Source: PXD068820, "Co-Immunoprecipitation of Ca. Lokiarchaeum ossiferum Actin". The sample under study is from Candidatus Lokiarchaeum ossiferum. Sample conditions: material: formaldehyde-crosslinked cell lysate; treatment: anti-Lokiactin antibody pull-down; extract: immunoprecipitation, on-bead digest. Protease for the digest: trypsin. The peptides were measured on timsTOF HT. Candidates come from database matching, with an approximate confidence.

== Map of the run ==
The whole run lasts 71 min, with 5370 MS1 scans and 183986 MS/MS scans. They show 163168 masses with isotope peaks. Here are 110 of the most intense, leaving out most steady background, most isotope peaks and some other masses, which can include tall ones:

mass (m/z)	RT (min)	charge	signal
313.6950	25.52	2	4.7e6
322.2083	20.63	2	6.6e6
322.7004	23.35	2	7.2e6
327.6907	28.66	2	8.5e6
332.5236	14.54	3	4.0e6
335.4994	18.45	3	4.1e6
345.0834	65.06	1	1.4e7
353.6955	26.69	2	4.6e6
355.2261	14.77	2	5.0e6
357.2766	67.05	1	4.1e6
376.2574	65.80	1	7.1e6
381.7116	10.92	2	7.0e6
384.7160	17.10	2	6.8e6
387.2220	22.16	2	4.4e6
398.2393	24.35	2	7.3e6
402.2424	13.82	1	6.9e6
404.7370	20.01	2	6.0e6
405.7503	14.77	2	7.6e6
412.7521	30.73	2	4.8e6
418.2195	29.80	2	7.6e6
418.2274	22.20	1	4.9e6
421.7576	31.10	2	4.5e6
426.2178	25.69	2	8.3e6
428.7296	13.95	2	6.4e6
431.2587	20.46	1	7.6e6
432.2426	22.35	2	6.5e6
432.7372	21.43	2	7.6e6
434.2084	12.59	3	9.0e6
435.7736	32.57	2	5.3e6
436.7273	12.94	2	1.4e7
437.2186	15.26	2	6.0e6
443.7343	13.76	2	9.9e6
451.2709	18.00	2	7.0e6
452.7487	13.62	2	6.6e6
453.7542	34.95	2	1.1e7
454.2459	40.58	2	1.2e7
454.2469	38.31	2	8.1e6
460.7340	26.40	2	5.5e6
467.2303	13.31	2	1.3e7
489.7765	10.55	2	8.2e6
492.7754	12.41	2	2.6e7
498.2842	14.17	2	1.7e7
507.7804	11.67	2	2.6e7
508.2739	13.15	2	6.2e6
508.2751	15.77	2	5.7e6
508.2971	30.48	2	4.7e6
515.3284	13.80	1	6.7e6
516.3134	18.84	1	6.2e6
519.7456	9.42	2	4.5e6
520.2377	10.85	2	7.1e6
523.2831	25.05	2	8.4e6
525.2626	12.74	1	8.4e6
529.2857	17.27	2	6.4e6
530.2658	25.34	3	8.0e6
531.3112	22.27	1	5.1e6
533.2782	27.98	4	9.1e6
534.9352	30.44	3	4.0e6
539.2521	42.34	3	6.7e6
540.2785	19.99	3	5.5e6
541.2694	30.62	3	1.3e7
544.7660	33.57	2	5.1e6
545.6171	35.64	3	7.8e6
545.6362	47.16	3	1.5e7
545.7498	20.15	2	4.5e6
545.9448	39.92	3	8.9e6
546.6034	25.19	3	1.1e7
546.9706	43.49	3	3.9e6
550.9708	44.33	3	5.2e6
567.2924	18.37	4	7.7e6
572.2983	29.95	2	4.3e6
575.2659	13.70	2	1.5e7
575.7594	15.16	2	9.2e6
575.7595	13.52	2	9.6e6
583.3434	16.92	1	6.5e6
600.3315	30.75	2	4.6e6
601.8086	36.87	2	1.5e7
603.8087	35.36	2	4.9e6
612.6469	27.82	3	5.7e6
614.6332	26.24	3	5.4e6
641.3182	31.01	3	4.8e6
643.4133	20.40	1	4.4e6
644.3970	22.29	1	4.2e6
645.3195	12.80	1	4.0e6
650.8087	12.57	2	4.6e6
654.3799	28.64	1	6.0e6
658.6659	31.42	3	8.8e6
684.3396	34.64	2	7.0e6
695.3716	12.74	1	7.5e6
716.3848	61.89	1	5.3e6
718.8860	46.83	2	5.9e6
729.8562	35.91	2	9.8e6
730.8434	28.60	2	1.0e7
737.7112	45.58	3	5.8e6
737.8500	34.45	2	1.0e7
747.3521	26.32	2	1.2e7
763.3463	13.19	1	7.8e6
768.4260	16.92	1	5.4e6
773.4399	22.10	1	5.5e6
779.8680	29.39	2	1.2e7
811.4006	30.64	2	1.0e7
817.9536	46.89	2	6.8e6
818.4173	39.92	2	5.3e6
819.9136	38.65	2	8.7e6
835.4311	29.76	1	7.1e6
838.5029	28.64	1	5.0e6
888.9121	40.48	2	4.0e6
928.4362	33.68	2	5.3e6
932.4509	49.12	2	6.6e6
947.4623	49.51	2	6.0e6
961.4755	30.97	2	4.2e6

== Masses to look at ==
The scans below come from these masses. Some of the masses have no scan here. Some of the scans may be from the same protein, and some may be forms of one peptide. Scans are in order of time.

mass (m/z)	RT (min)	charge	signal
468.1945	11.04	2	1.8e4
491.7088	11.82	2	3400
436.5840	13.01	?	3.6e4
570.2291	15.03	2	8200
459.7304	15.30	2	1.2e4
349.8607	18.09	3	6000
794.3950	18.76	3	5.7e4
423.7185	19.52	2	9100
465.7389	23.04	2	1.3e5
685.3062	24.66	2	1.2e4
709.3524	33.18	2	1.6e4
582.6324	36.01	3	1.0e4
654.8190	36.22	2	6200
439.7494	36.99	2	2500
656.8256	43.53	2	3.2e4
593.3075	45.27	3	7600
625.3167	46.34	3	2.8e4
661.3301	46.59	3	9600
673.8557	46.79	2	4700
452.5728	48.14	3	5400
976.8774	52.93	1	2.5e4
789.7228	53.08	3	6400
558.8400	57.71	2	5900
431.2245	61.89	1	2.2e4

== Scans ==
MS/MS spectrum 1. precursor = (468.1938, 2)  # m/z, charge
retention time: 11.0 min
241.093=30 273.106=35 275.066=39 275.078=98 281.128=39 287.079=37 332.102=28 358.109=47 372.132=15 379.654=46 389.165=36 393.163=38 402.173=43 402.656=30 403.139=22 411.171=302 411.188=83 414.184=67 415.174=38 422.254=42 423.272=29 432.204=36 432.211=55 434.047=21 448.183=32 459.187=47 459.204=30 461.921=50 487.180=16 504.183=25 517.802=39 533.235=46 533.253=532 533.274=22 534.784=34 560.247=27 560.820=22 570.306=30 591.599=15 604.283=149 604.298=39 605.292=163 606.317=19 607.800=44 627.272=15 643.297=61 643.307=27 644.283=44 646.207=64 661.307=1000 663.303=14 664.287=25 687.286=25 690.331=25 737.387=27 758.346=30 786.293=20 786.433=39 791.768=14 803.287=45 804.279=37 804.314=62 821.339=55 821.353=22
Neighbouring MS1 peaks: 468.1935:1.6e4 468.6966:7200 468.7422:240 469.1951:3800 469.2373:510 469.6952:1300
ID: GGC(cam)GATC(cam)PR
Chance of being right: 0.99
Labelled peaks: 275.078 is b3, 332.102 is b4, 402.173 is y7-H2O 2+, 402.656 is y7-NH3 2+, 403.139 is b5, 411.171 is y7 2+, 415.174 is y3-NH3, 432.204 is y3, 459.187 is precursor-H2O 2+, 504.183 is b6, 533.253 is y4, 604.283 is y5, 643.297 is y6-H2O, 644.283 is y6-NH3, 646.207 is b7-H2O, 661.307 is y6, 804.314 is y7-NH3, 821.339 is y7

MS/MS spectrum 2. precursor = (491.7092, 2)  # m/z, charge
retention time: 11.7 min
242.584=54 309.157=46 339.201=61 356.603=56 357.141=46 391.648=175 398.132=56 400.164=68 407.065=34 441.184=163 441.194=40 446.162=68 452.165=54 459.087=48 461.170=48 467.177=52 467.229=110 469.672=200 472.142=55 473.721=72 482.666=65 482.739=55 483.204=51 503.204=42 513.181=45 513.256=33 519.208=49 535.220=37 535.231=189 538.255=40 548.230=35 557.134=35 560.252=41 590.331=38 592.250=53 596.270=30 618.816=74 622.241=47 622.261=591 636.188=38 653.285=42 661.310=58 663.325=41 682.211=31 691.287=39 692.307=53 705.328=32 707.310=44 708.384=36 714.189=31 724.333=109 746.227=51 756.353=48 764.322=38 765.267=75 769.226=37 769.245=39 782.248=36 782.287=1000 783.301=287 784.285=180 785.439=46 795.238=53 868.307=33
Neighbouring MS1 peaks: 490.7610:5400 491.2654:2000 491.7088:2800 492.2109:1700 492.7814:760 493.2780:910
ID: TVC(cam)SAC(cam)ER
Chance of being right: 0.80
Labelled peaks: 391.648 is y6 2+, 441.184 is y7 2+, 535.231 is y4, 622.261 is y5, 765.267 is y6-NH3, 782.287 is y6

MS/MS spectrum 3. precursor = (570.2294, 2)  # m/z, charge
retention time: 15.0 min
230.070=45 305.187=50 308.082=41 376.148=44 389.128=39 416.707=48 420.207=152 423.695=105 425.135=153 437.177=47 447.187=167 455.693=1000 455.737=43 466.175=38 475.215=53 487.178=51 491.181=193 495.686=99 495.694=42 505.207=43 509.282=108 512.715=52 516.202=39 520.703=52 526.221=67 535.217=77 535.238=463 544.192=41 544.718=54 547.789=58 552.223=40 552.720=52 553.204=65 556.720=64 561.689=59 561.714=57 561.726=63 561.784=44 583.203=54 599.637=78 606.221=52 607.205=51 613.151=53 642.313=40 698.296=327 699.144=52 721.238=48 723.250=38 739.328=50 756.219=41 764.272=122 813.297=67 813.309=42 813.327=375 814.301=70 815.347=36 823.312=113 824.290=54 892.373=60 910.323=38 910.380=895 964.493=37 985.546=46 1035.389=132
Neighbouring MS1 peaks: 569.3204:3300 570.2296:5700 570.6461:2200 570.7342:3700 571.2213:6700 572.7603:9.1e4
ID: DNPDYDDSAK
Chance of being right: 0.99
Labelled peaks: 376.148 is int(PDY), 389.128 is int(DDSA), 420.207 is y4, 425.135 is b4-NH3, 455.693 is y8 2+, 491.181 is int(PDYD), 512.715 is y9 2+, 535.238 is y5, 561.714 is precursor-NH3 2+, 698.296 is y6, 813.327 is y7, 892.373 is y8-H2O, 910.380 is y8

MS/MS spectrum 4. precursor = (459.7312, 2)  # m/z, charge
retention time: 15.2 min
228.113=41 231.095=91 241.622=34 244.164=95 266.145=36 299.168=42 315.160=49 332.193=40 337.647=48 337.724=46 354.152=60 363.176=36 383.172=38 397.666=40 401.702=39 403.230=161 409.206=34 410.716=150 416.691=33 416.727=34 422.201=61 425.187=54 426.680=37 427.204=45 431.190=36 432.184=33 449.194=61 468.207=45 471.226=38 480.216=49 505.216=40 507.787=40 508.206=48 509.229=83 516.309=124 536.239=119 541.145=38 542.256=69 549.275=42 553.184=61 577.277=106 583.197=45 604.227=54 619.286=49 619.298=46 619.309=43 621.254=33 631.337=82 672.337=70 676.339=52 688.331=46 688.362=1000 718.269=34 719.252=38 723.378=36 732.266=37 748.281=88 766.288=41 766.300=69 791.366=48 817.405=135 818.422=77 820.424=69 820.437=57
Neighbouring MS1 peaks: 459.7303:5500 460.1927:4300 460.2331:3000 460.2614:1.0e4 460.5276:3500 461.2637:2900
ID: TEGDLANAK
Chance of being right: 0.99
Labelled peaks: 231.095 is b2, 332.193 is y3, 403.230 is y4, 409.206 is y8 2+, 516.309 is y5, 631.337 is y6, 688.362 is y7, 817.405 is y8

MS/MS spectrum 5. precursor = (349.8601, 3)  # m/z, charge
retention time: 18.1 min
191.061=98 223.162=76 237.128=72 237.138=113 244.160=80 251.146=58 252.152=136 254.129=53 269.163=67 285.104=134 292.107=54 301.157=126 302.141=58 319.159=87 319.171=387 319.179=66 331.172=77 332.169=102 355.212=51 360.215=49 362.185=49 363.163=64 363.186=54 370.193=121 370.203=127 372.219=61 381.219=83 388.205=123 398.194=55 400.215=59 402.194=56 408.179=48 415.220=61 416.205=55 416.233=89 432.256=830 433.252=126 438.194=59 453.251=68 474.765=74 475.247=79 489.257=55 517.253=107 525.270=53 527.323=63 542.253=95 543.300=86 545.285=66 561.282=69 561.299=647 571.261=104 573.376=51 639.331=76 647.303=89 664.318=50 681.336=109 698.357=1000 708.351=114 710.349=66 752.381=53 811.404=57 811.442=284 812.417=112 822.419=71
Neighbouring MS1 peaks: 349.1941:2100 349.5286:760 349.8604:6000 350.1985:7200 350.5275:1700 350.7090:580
ID: VHLHEIGSR
Chance of being right: 0.99
Labelled peaks: 319.171 is y3, 432.256 is y4, 517.253 is int(HLHE), 561.299 is y5, 681.336 is y6-NH3, 698.357 is y6, 811.442 is y7

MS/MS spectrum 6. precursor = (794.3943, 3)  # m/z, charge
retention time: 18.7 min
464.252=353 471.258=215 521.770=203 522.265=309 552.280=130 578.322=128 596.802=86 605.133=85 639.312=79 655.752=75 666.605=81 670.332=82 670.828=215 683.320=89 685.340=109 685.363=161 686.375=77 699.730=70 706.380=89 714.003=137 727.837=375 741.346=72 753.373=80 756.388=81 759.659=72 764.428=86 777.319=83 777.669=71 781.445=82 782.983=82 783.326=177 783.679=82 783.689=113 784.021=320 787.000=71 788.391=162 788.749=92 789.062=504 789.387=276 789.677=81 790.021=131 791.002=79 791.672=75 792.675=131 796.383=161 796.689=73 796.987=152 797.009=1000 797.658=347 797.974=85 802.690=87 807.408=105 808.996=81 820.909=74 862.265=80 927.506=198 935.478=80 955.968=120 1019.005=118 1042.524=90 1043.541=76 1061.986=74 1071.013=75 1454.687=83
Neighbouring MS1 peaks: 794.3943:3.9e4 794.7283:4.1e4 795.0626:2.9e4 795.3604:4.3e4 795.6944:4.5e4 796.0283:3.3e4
ID: none found

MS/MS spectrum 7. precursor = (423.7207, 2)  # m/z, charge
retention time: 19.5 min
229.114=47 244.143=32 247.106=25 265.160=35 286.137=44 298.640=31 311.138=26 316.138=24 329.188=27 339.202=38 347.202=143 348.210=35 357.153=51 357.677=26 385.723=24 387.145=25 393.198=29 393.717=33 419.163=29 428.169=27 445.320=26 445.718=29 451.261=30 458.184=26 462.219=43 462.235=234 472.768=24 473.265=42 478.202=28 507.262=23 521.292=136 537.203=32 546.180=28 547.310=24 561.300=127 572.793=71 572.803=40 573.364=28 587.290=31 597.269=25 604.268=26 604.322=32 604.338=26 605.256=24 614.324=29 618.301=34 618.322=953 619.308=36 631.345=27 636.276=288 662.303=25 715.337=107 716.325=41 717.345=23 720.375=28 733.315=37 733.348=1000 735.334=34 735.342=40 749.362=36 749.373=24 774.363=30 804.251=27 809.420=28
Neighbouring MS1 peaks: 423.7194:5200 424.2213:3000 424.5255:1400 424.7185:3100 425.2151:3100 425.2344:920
ID: IDGVDATR
Chance of being right: 0.99
Labelled peaks: 229.114 is b2, 286.137 is b3, 329.188 is y3-H2O, 347.202 is y3, 462.235 is y4, 561.300 is y5, 618.322 is y6, 715.337 is y7-H2O, 716.325 is y7-NH3, 733.348 is y7

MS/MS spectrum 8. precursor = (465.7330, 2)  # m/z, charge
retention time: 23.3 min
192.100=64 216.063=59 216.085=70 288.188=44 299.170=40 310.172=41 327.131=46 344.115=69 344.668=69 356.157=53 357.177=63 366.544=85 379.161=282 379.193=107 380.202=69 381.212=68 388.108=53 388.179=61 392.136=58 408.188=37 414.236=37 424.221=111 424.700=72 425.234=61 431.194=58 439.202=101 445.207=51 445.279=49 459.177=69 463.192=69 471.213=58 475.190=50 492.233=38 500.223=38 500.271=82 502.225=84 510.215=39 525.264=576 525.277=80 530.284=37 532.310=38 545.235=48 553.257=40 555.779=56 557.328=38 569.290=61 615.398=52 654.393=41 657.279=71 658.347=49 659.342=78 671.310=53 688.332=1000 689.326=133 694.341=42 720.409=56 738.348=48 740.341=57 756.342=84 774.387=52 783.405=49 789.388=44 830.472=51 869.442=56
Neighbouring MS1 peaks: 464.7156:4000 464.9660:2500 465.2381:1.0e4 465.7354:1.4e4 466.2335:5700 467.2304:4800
ID: EIYTNYK
Chance of being right: 0.85
Labelled peaks: 310.172 is y2, 344.668 is y5 2+, 379.161 is int(YTN), 388.179 is b3-H2O, 424.221 is y3, 525.264 is y4, 671.310 is y5-NH3, 688.332 is y5, 783.405 is y6-H2O

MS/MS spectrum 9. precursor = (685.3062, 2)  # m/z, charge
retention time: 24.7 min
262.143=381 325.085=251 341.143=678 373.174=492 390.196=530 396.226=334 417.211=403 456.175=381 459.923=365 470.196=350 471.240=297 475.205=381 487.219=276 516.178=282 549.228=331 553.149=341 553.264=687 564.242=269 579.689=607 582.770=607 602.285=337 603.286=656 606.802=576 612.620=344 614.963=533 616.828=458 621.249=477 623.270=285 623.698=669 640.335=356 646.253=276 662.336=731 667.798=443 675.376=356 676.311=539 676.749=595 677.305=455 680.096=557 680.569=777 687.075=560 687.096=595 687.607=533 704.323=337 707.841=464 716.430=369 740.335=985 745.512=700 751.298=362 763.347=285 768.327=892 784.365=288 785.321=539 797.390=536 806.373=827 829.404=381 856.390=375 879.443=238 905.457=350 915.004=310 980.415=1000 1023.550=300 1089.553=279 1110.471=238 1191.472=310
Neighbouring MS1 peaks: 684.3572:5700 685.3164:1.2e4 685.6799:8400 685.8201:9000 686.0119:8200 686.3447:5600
ID: RDYEGFPDQDK
Chance of being right: 0.90
Labelled peaks: 262.143 is y2, 373.174 is y3-NH3, 390.196 is y3, 487.219 is y4-H2O, 564.242 is b4, 602.285 is y5, 676.311 is precursor-H2O 2+, 740.335 is a6, 751.298 is b6-NH3, 768.327 is b6, 806.373 is y7, 980.415 is b8

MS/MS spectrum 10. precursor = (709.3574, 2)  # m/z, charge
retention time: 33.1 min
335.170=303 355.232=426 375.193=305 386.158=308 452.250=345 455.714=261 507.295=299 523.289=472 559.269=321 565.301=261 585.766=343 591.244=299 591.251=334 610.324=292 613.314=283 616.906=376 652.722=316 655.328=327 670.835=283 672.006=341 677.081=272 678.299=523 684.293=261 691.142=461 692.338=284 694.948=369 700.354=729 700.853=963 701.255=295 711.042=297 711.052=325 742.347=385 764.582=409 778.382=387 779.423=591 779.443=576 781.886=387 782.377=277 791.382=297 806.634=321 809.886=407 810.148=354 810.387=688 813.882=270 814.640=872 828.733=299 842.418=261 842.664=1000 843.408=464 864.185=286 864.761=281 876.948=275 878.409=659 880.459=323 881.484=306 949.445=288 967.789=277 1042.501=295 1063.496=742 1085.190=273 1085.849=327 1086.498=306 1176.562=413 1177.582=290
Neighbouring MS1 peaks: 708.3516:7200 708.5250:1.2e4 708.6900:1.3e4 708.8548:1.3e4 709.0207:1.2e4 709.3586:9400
ID: QLINASISGEEEK
Chance of being right: 0.99
Labelled peaks: 355.232 is b3, 452.250 is b4-NH3, 523.289 is b5-NH3, 591.251 is y5, 610.324 is b6-NH3, 678.299 is y6, 700.354 is precursor-H2O 2+, 700.853 is precursor-NH3 2+, 791.382 is y7, 878.409 is y8, 949.445 is y9, 1063.496 is y10, 1176.562 is y11

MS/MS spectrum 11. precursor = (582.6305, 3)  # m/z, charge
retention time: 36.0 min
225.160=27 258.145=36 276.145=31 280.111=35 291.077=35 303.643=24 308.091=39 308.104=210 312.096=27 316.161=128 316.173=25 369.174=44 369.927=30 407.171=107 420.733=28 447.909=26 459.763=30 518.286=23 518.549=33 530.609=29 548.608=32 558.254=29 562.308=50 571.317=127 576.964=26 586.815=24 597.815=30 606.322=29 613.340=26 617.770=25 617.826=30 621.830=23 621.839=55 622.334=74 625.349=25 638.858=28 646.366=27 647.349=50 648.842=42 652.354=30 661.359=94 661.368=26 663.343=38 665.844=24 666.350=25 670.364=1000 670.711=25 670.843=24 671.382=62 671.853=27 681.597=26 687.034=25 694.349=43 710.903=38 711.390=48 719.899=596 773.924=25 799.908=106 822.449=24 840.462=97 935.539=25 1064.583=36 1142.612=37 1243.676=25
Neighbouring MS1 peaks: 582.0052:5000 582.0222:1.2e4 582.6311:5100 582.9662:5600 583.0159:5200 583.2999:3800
ID: FC(cam)VPTSTLGHKLEEK
Chance of being right: 0.99
Labelled peaks: 258.145 is y2-H2O, 280.111 is a2, 308.104 is b2, 407.171 is b3, 420.733 is y7 2+, 518.286 is y4, 562.308 is y10-H2O 2+, 571.317 is y10 2+, 576.964 is precursor-NH3 3+, 621.839 is y11 2+, 646.366 is y5, 661.359 is y12-H2O 2+, 670.364 is y12 2+, 710.903 is y13-H2O 2+, 711.390 is y13-NH3 2+, 719.899 is y13 2+, 799.908 is y14 2+, 822.449 is y7-H2O, 840.462 is y7, 935.539 is y8-H2O

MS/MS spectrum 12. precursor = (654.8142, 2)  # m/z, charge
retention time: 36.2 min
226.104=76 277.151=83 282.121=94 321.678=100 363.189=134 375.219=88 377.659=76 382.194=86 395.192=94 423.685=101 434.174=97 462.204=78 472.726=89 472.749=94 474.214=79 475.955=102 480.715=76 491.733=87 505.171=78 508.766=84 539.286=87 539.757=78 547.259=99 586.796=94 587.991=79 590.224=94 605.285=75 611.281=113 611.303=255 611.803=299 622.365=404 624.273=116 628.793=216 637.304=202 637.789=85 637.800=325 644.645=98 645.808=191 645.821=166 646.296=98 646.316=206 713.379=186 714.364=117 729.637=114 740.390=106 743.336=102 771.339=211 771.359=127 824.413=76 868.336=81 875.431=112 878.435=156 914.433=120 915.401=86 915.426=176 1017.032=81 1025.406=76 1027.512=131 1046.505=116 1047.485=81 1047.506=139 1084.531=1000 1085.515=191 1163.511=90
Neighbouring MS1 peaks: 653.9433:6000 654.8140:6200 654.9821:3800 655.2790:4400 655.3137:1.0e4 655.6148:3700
ID: SHGLNDFYLDK
Chance of being right: 0.99
Labelled peaks: 282.121 is b3, 375.219 is y3, 377.659 is b7-NH3 2+, 611.303 is y10 2+, 611.803 is y10 2+ isotope, 624.273 is b6, 645.808 is precursor-H2O 2+, 646.296 is precursor-NH3 2+, 646.316 is precursor-H2O 2+ isotope, 771.339 is b7, 914.433 is y7, 1027.512 is y8, 1047.485 is b9, 1084.531 is y9

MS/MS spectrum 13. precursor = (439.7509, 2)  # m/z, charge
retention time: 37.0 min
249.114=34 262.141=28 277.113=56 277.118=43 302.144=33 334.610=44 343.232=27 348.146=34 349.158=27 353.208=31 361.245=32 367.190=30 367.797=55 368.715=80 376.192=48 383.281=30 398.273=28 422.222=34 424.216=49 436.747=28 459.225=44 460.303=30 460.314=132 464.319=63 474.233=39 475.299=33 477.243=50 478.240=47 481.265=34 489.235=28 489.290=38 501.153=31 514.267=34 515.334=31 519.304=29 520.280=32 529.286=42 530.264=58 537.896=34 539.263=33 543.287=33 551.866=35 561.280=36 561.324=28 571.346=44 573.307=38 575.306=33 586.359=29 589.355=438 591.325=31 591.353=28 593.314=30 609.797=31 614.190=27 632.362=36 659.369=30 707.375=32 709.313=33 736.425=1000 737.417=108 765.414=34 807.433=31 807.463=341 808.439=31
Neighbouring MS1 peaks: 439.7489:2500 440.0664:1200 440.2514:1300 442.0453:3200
ID: AAFEVTIK
Chance of being right: 0.90
Labelled peaks: 277.118 is int(FE), 343.232 is y3-H2O, 361.245 is y3, 368.715 is y6 2+, 460.314 is y4, 571.346 is y5-H2O, 589.355 is y5, 736.425 is y6, 807.463 is y7

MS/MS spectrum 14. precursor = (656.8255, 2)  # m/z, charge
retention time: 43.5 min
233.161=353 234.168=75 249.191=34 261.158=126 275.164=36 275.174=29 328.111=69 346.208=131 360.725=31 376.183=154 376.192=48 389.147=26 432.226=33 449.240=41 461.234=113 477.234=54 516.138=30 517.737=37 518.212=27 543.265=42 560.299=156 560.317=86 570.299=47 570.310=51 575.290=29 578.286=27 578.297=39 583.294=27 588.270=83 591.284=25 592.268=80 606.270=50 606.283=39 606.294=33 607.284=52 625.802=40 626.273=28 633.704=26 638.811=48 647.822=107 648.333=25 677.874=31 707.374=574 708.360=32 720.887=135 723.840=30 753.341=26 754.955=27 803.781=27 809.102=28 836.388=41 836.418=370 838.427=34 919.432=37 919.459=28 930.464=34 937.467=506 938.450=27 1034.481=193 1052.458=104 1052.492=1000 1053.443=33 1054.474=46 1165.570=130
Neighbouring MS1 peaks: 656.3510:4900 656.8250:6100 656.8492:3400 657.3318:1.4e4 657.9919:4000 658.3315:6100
ID: FLDTEFVDAGAK
Chance of being right: 0.99
Labelled peaks: 233.161 is a2, 261.158 is b2, 275.174 is y3, 346.208 is y4, 376.183 is b3, 449.240 is a4, 461.234 is y5, 477.234 is b4, 517.737 is y10-H2O 2+, 560.299 is y6, 578.286 is a5, 583.294 is y11 2+, 588.270 is b5-H2O, 606.283 is b5, 647.822 is precursor-H2O 2+, 707.374 is y7, 753.341 is b6, 836.418 is y8, 919.459 is y9-H2O, 937.467 is y9, 1034.481 is y10-H2O, 1052.492 is y10, 1165.570 is y11

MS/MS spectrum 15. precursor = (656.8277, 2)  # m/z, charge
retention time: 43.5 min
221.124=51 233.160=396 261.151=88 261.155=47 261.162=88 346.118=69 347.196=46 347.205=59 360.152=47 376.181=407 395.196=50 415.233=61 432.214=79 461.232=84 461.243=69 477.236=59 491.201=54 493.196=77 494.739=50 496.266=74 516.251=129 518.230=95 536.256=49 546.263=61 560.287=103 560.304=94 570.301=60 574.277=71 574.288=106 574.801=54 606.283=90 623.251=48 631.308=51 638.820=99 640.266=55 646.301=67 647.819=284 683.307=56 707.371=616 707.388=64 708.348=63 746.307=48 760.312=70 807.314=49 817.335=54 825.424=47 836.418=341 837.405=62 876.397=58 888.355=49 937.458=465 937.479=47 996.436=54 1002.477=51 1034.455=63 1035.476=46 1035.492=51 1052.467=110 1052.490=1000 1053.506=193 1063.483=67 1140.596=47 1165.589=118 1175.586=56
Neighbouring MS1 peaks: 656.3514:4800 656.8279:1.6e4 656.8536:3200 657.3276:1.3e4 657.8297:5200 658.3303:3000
Same precursor as scan 14 and at about the same time. Shared peaks include scan 14's b5, y5, y6, y7, y8, y9, y10 and y11.
ID: FLDTEFVDAGAK
Chance of being right: 0.99
Labelled peaks: 261.162 is b2, 376.181 is b3, 461.232 is y5, 477.236 is b4, 493.196 is int(DTEF), 518.230 is y10-NH3 2+, 560.304 is y6, 574.288 is y11-H2O 2+, 606.283 is b5, 647.819 is precursor-H2O 2+, 707.371 is y7, 836.418 is y8, 937.458 is y9, 1035.476 is y10-NH3, 1052.490 is y10, 1165.589 is y11

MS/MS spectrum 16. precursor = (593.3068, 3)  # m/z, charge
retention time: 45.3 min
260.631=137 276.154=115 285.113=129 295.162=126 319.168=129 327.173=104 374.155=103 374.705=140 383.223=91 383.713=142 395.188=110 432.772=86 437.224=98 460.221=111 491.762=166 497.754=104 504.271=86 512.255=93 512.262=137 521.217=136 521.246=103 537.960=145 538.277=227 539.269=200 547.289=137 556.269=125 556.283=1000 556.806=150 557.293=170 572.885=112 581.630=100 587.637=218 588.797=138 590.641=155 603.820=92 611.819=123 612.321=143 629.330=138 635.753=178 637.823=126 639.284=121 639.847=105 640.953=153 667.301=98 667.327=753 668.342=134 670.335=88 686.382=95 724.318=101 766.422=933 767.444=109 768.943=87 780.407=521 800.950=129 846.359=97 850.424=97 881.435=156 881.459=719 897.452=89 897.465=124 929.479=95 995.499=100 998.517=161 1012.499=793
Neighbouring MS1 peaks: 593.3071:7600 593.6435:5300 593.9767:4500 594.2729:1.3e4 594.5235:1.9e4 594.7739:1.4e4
ID: RNPSTPIMTIYLDEK
Chance of being right: 0.99
Labelled peaks: 276.154 is y2, 327.173 is b6 2+, 374.155 is y3-NH3, 374.705 is b7-H2O 2+, 383.713 is b7 2+, 437.224 is b4-H2O, 497.754 is y8-H2O 2+, 504.271 is y4, 538.277 is b5-H2O, 547.289 is b10-H2O 2+, 556.283 is b5, 587.637 is precursor-NH3 3+, 611.819 is y10 2+, 612.321 is y10 2+ isotope, 629.330 is b11-NH3 2+, 637.823 is b11 2+, 667.327 is y5, 766.422 is b7, 780.407 is y6, 881.459 is y7, 897.465 is b8, 998.517 is b9, 1012.499 is y8

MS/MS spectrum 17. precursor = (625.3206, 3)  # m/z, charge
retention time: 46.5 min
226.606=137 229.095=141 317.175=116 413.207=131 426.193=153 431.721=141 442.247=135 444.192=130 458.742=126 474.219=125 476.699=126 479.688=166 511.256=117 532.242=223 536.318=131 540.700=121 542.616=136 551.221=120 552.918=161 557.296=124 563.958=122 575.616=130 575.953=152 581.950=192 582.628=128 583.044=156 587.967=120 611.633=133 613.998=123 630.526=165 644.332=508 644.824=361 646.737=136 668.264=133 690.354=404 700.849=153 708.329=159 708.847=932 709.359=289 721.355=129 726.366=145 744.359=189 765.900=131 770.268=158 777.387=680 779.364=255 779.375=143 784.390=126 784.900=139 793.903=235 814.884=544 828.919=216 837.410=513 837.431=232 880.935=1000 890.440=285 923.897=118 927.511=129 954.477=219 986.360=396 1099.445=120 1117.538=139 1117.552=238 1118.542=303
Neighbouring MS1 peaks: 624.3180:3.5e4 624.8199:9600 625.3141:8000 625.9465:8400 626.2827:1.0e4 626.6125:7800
ID: ISSGIEGLYLDFHAHSK
Chance of being right: 0.99
Labelled peaks: 442.247 is y4, 644.332 is b7, 708.847 is y12 2+, 726.366 is y6, 784.900 is y14-H2O 2+, 793.903 is y14 2+, 828.919 is y15-NH3 2+, 837.410 is y15 2+, 880.935 is y16 2+, 954.477 is y8, 1117.538 is y9

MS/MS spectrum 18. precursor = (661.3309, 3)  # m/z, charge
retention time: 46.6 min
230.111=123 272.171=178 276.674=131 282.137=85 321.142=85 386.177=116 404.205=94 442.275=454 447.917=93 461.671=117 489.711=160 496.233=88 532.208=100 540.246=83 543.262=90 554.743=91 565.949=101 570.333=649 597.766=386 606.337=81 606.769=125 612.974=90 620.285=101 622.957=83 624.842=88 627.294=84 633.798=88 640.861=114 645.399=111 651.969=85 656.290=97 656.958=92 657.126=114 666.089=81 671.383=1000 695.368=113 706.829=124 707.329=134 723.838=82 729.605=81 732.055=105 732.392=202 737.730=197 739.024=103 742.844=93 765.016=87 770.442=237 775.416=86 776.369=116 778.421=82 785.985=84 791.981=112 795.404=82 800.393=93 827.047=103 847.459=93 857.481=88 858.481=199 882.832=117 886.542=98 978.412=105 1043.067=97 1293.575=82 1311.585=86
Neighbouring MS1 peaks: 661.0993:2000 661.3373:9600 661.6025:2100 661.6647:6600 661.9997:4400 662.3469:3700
ID: TFHYAGVSDFSVTQGLPR
Chance of being right: 0.99
Labelled peaks: 230.111 is int(TQ), 272.171 is y2, 386.177 is b3, 442.275 is y4, 489.711 is b9 2+, 570.333 is y5, 597.766 is b11-H2O 2+, 606.769 is b11 2+, 620.285 is b5, 671.383 is y6, 706.829 is b13 2+, 707.329 is b13 2+ isotope, 770.442 is y7, 776.369 is b7, 857.481 is y8, 1293.575 is b12-H2O, 1311.585 is b12

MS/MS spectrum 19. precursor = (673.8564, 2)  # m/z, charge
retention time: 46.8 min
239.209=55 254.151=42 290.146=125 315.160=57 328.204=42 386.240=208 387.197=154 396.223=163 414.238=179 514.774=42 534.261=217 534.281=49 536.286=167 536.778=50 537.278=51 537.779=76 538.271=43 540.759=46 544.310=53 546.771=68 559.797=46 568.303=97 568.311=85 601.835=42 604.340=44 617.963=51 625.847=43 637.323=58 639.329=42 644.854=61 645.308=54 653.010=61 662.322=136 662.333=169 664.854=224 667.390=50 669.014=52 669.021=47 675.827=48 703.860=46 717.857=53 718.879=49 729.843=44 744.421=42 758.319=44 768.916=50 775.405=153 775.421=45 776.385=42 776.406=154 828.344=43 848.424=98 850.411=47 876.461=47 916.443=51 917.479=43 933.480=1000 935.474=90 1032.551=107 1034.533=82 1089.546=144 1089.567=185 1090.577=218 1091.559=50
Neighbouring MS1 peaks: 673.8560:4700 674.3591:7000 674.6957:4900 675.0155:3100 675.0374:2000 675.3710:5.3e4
ID: SGIGVGTLQFPDR
Chance of being right: 0.99
Labelled peaks: 290.146 is y2, 315.160 is b4, 386.240 is a5, 387.197 is y3, 396.223 is b5-H2O, 414.238 is b5, 534.261 is y4, 536.286 is y10-H2O 2+, 536.778 is y10-NH3 2+, 537.278 is y10-NH3 2+ isotope, 601.835 is y11 2+, 645.308 is y5-NH3, 662.322 is y5, 664.854 is precursor-H2O 2+, 667.390 is b8-H2O, 775.405 is y6, 776.406 is y6 isotope, 876.461 is y7, 916.443 is y8-NH3, 933.480 is y8, 1032.551 is y9, 1089.567 is y10, 1090.577 is y10 isotope

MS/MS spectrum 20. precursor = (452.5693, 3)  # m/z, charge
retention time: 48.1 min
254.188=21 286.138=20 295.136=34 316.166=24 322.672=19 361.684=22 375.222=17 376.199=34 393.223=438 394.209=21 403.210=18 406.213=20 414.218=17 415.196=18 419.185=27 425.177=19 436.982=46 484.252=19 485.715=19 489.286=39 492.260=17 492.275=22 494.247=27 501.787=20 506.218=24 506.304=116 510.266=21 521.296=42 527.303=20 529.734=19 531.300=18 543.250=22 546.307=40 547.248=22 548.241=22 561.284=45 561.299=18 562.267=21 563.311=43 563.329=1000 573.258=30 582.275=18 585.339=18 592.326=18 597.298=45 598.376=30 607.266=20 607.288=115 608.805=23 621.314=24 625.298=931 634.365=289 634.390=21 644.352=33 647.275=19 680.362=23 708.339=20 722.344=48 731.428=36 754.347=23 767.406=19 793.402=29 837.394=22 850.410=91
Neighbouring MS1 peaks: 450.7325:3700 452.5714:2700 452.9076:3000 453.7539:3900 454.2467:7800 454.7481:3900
ID: KFFSDPAGLFAR
Chance of being right: 0.90
Labelled peaks: 361.684 is b6 2+, 376.199 is y3-NH3, 393.223 is y3, 406.213 is b3-NH3, 489.286 is y4-NH3, 492.260 is b4-H2O, 506.304 is y4, 510.266 is b4, 546.307 is y5-NH3, 563.329 is y5, 597.298 is a5, 607.288 is b5-H2O, 625.298 is b5, 634.365 is y6, 722.344 is b6, 731.428 is y7, 793.402 is b7, 850.410 is b8

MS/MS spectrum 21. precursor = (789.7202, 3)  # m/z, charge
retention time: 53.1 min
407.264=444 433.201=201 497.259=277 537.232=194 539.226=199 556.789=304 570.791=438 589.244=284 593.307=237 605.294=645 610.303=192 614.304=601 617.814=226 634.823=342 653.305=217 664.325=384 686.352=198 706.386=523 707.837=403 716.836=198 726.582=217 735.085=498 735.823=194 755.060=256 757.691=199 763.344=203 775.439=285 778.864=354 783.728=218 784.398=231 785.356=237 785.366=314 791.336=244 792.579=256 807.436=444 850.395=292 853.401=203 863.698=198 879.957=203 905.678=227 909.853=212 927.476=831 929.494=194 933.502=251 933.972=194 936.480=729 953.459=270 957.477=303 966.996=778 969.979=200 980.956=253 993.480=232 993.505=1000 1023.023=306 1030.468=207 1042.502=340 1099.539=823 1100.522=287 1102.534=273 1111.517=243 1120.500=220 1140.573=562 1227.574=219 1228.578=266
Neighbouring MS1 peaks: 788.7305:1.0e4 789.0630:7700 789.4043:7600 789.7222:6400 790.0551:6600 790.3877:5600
ID: VQEHVITEGFQGDEIDYFIK
Chance of being right: 0.99
Labelled peaks: 407.264 is y3, 497.259 is b9 2+, 570.791 is b10 2+, 593.307 is b5, 605.294 is y10-H2O 2+, 614.304 is y10 2+, 634.823 is b11 2+, 706.386 is b6, 707.837 is y12-NH3 2+, 783.728 is precursor-H2O 3+, 785.366 is b14 2+, 807.436 is b7, 927.476 is y7, 936.480 is b8, 980.956 is b17 2+, 993.505 is b9, 1042.502 is y8, 1099.539 is y9, 1102.534 is b19-NH3 2+, 1140.573 is b10, 1227.574 is y10, 1228.578 is y10 isotope

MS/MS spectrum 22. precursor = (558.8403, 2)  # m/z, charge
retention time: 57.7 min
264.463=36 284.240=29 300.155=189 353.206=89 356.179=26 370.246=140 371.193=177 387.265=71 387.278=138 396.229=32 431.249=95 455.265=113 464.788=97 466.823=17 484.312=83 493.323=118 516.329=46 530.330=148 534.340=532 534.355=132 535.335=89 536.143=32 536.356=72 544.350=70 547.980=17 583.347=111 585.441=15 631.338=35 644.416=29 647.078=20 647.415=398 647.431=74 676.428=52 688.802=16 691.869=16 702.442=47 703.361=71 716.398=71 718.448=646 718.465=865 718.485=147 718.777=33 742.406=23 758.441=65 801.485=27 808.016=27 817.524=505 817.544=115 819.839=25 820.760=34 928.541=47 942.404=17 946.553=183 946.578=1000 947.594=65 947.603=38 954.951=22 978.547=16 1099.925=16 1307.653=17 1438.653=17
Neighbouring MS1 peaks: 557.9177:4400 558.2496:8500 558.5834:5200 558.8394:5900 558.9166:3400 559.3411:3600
ID: AVEVALFVLR
Chance of being right: 0.99
Labelled peaks: 300.155 is b3, 370.246 is y3-NH3, 387.278 is y3, 464.788 is y8-H2O 2+, 516.329 is y4-H2O, 534.340 is y4, 583.347 is b6, 647.431 is y5, 718.465 is y6, 817.524 is y7, 946.578 is y8

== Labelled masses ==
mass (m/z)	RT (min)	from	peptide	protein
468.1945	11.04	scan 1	GGC(cam)GATC(cam)PR	NADH:ubiquinone oxidoreductase-like 20kDa subunit domain-containing protein (A0ABY6HR48)
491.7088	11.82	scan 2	TVC(cam)SAC(cam)ER (uncertain)	NADH:ubiquinone oxidoreductase-like 20kDa subunit domain-containing protein (A0ABY6HR48), if the peptide is right
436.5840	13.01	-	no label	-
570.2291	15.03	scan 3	DNPDYDDSAK	NADH:ubiquinone oxidoreductase-like 20kDa subunit domain-containing protein (A0ABY6HR48)
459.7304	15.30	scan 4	TEGDLANAK	NADH:ubiquinone oxidoreductase-like 20kDa subunit domain-containing protein (A0ABY6HR48)
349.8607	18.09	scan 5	VHLHEIGSR	Pyridinium-3,5-bisthiocarboxylic acid mononucleotide nickel insertion protein (A0ABY6HXU3)
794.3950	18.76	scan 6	no label	-
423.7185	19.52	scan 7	IDGVDATR	rpo1C
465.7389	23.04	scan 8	EIYTNYK	rpo1C
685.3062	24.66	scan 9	RDYEGFPDQDK	NADH:ubiquinone oxidoreductase-like 20kDa subunit domain-containing protein (A0ABY6HR48)
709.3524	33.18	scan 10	QLINASISGEEEK	rpo1C
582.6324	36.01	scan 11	FC(cam)VPTSTLGHKLEEK	NADH:ubiquinone oxidoreductase-like 20kDa subunit domain-containing protein (A0ABY6HR48)
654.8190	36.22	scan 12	SHGLNDFYLDK	rpo1C
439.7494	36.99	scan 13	AAFEVTIK	rpo1C
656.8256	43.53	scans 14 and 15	FLDTEFVDAGAK	NADH:ubiquinone oxidoreductase-like 20kDa subunit domain-containing protein (A0ABY6HR48)
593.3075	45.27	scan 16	RNPSTPIMTIYLDEK	rpo1C
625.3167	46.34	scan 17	ISSGIEGLYLDFHAHSK	Pyridinium-3,5-bisthiocarboxylic acid mononucleotide nickel insertion protein (A0ABY6HXU3)
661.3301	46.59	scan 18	TFHYAGVSDFSVTQGLPR	rpo1C
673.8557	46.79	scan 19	SGIGVGTLQFPDR	Pyridinium-3,5-bisthiocarboxylic acid mononucleotide nickel insertion protein (A0ABY6HXU3)
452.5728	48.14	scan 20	KFFSDPAGLFAR	NADH:ubiquinone oxidoreductase-like 20kDa subunit domain-containing protein (A0ABY6HR48)
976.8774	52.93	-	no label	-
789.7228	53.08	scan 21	VQEHVITEGFQGDEIDYFIK	rpo1C
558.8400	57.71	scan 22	AVEVALFVLR	Pyridinium-3,5-bisthiocarboxylic acid mononucleotide nickel insertion protein (A0ABY6HXU3)
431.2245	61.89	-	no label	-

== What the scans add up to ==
- Scans 1, 3, 4, 9, 11, 14, 15 and 20: 7 peptides of NADH:ubiquinone oxidoreductase-like 20kDa subunit domain-containing protein (NEF87_001642, A0ABY6HR48). These scans cover residues 68-76, 114-125, 322-331, 351-361, 377-385 and 424-450 of its 450 residues. Scan 2 may belong here too.
- Scans 5, 17, 19 and 22: 4 peptides of Pyridinium-3,5-bisthiocarboxylic acid mononucleotide nickel insertion protein (NEF87_003659, A0ABY6HXU3). These scans cover residues 57-73, 138-147, 164-172 and 277-289 of its 470 residues.
- Scans 7, 8, 10, 12, 13, 16, 18 and 21: 8 peptides of DNA-directed RNA polymerase subunit Rpo1C (rpo1C, A0ABY6HP60). These scans cover residues 29-66, 95-112, 121-135, 270-277 and 351-371 of its 416 residues.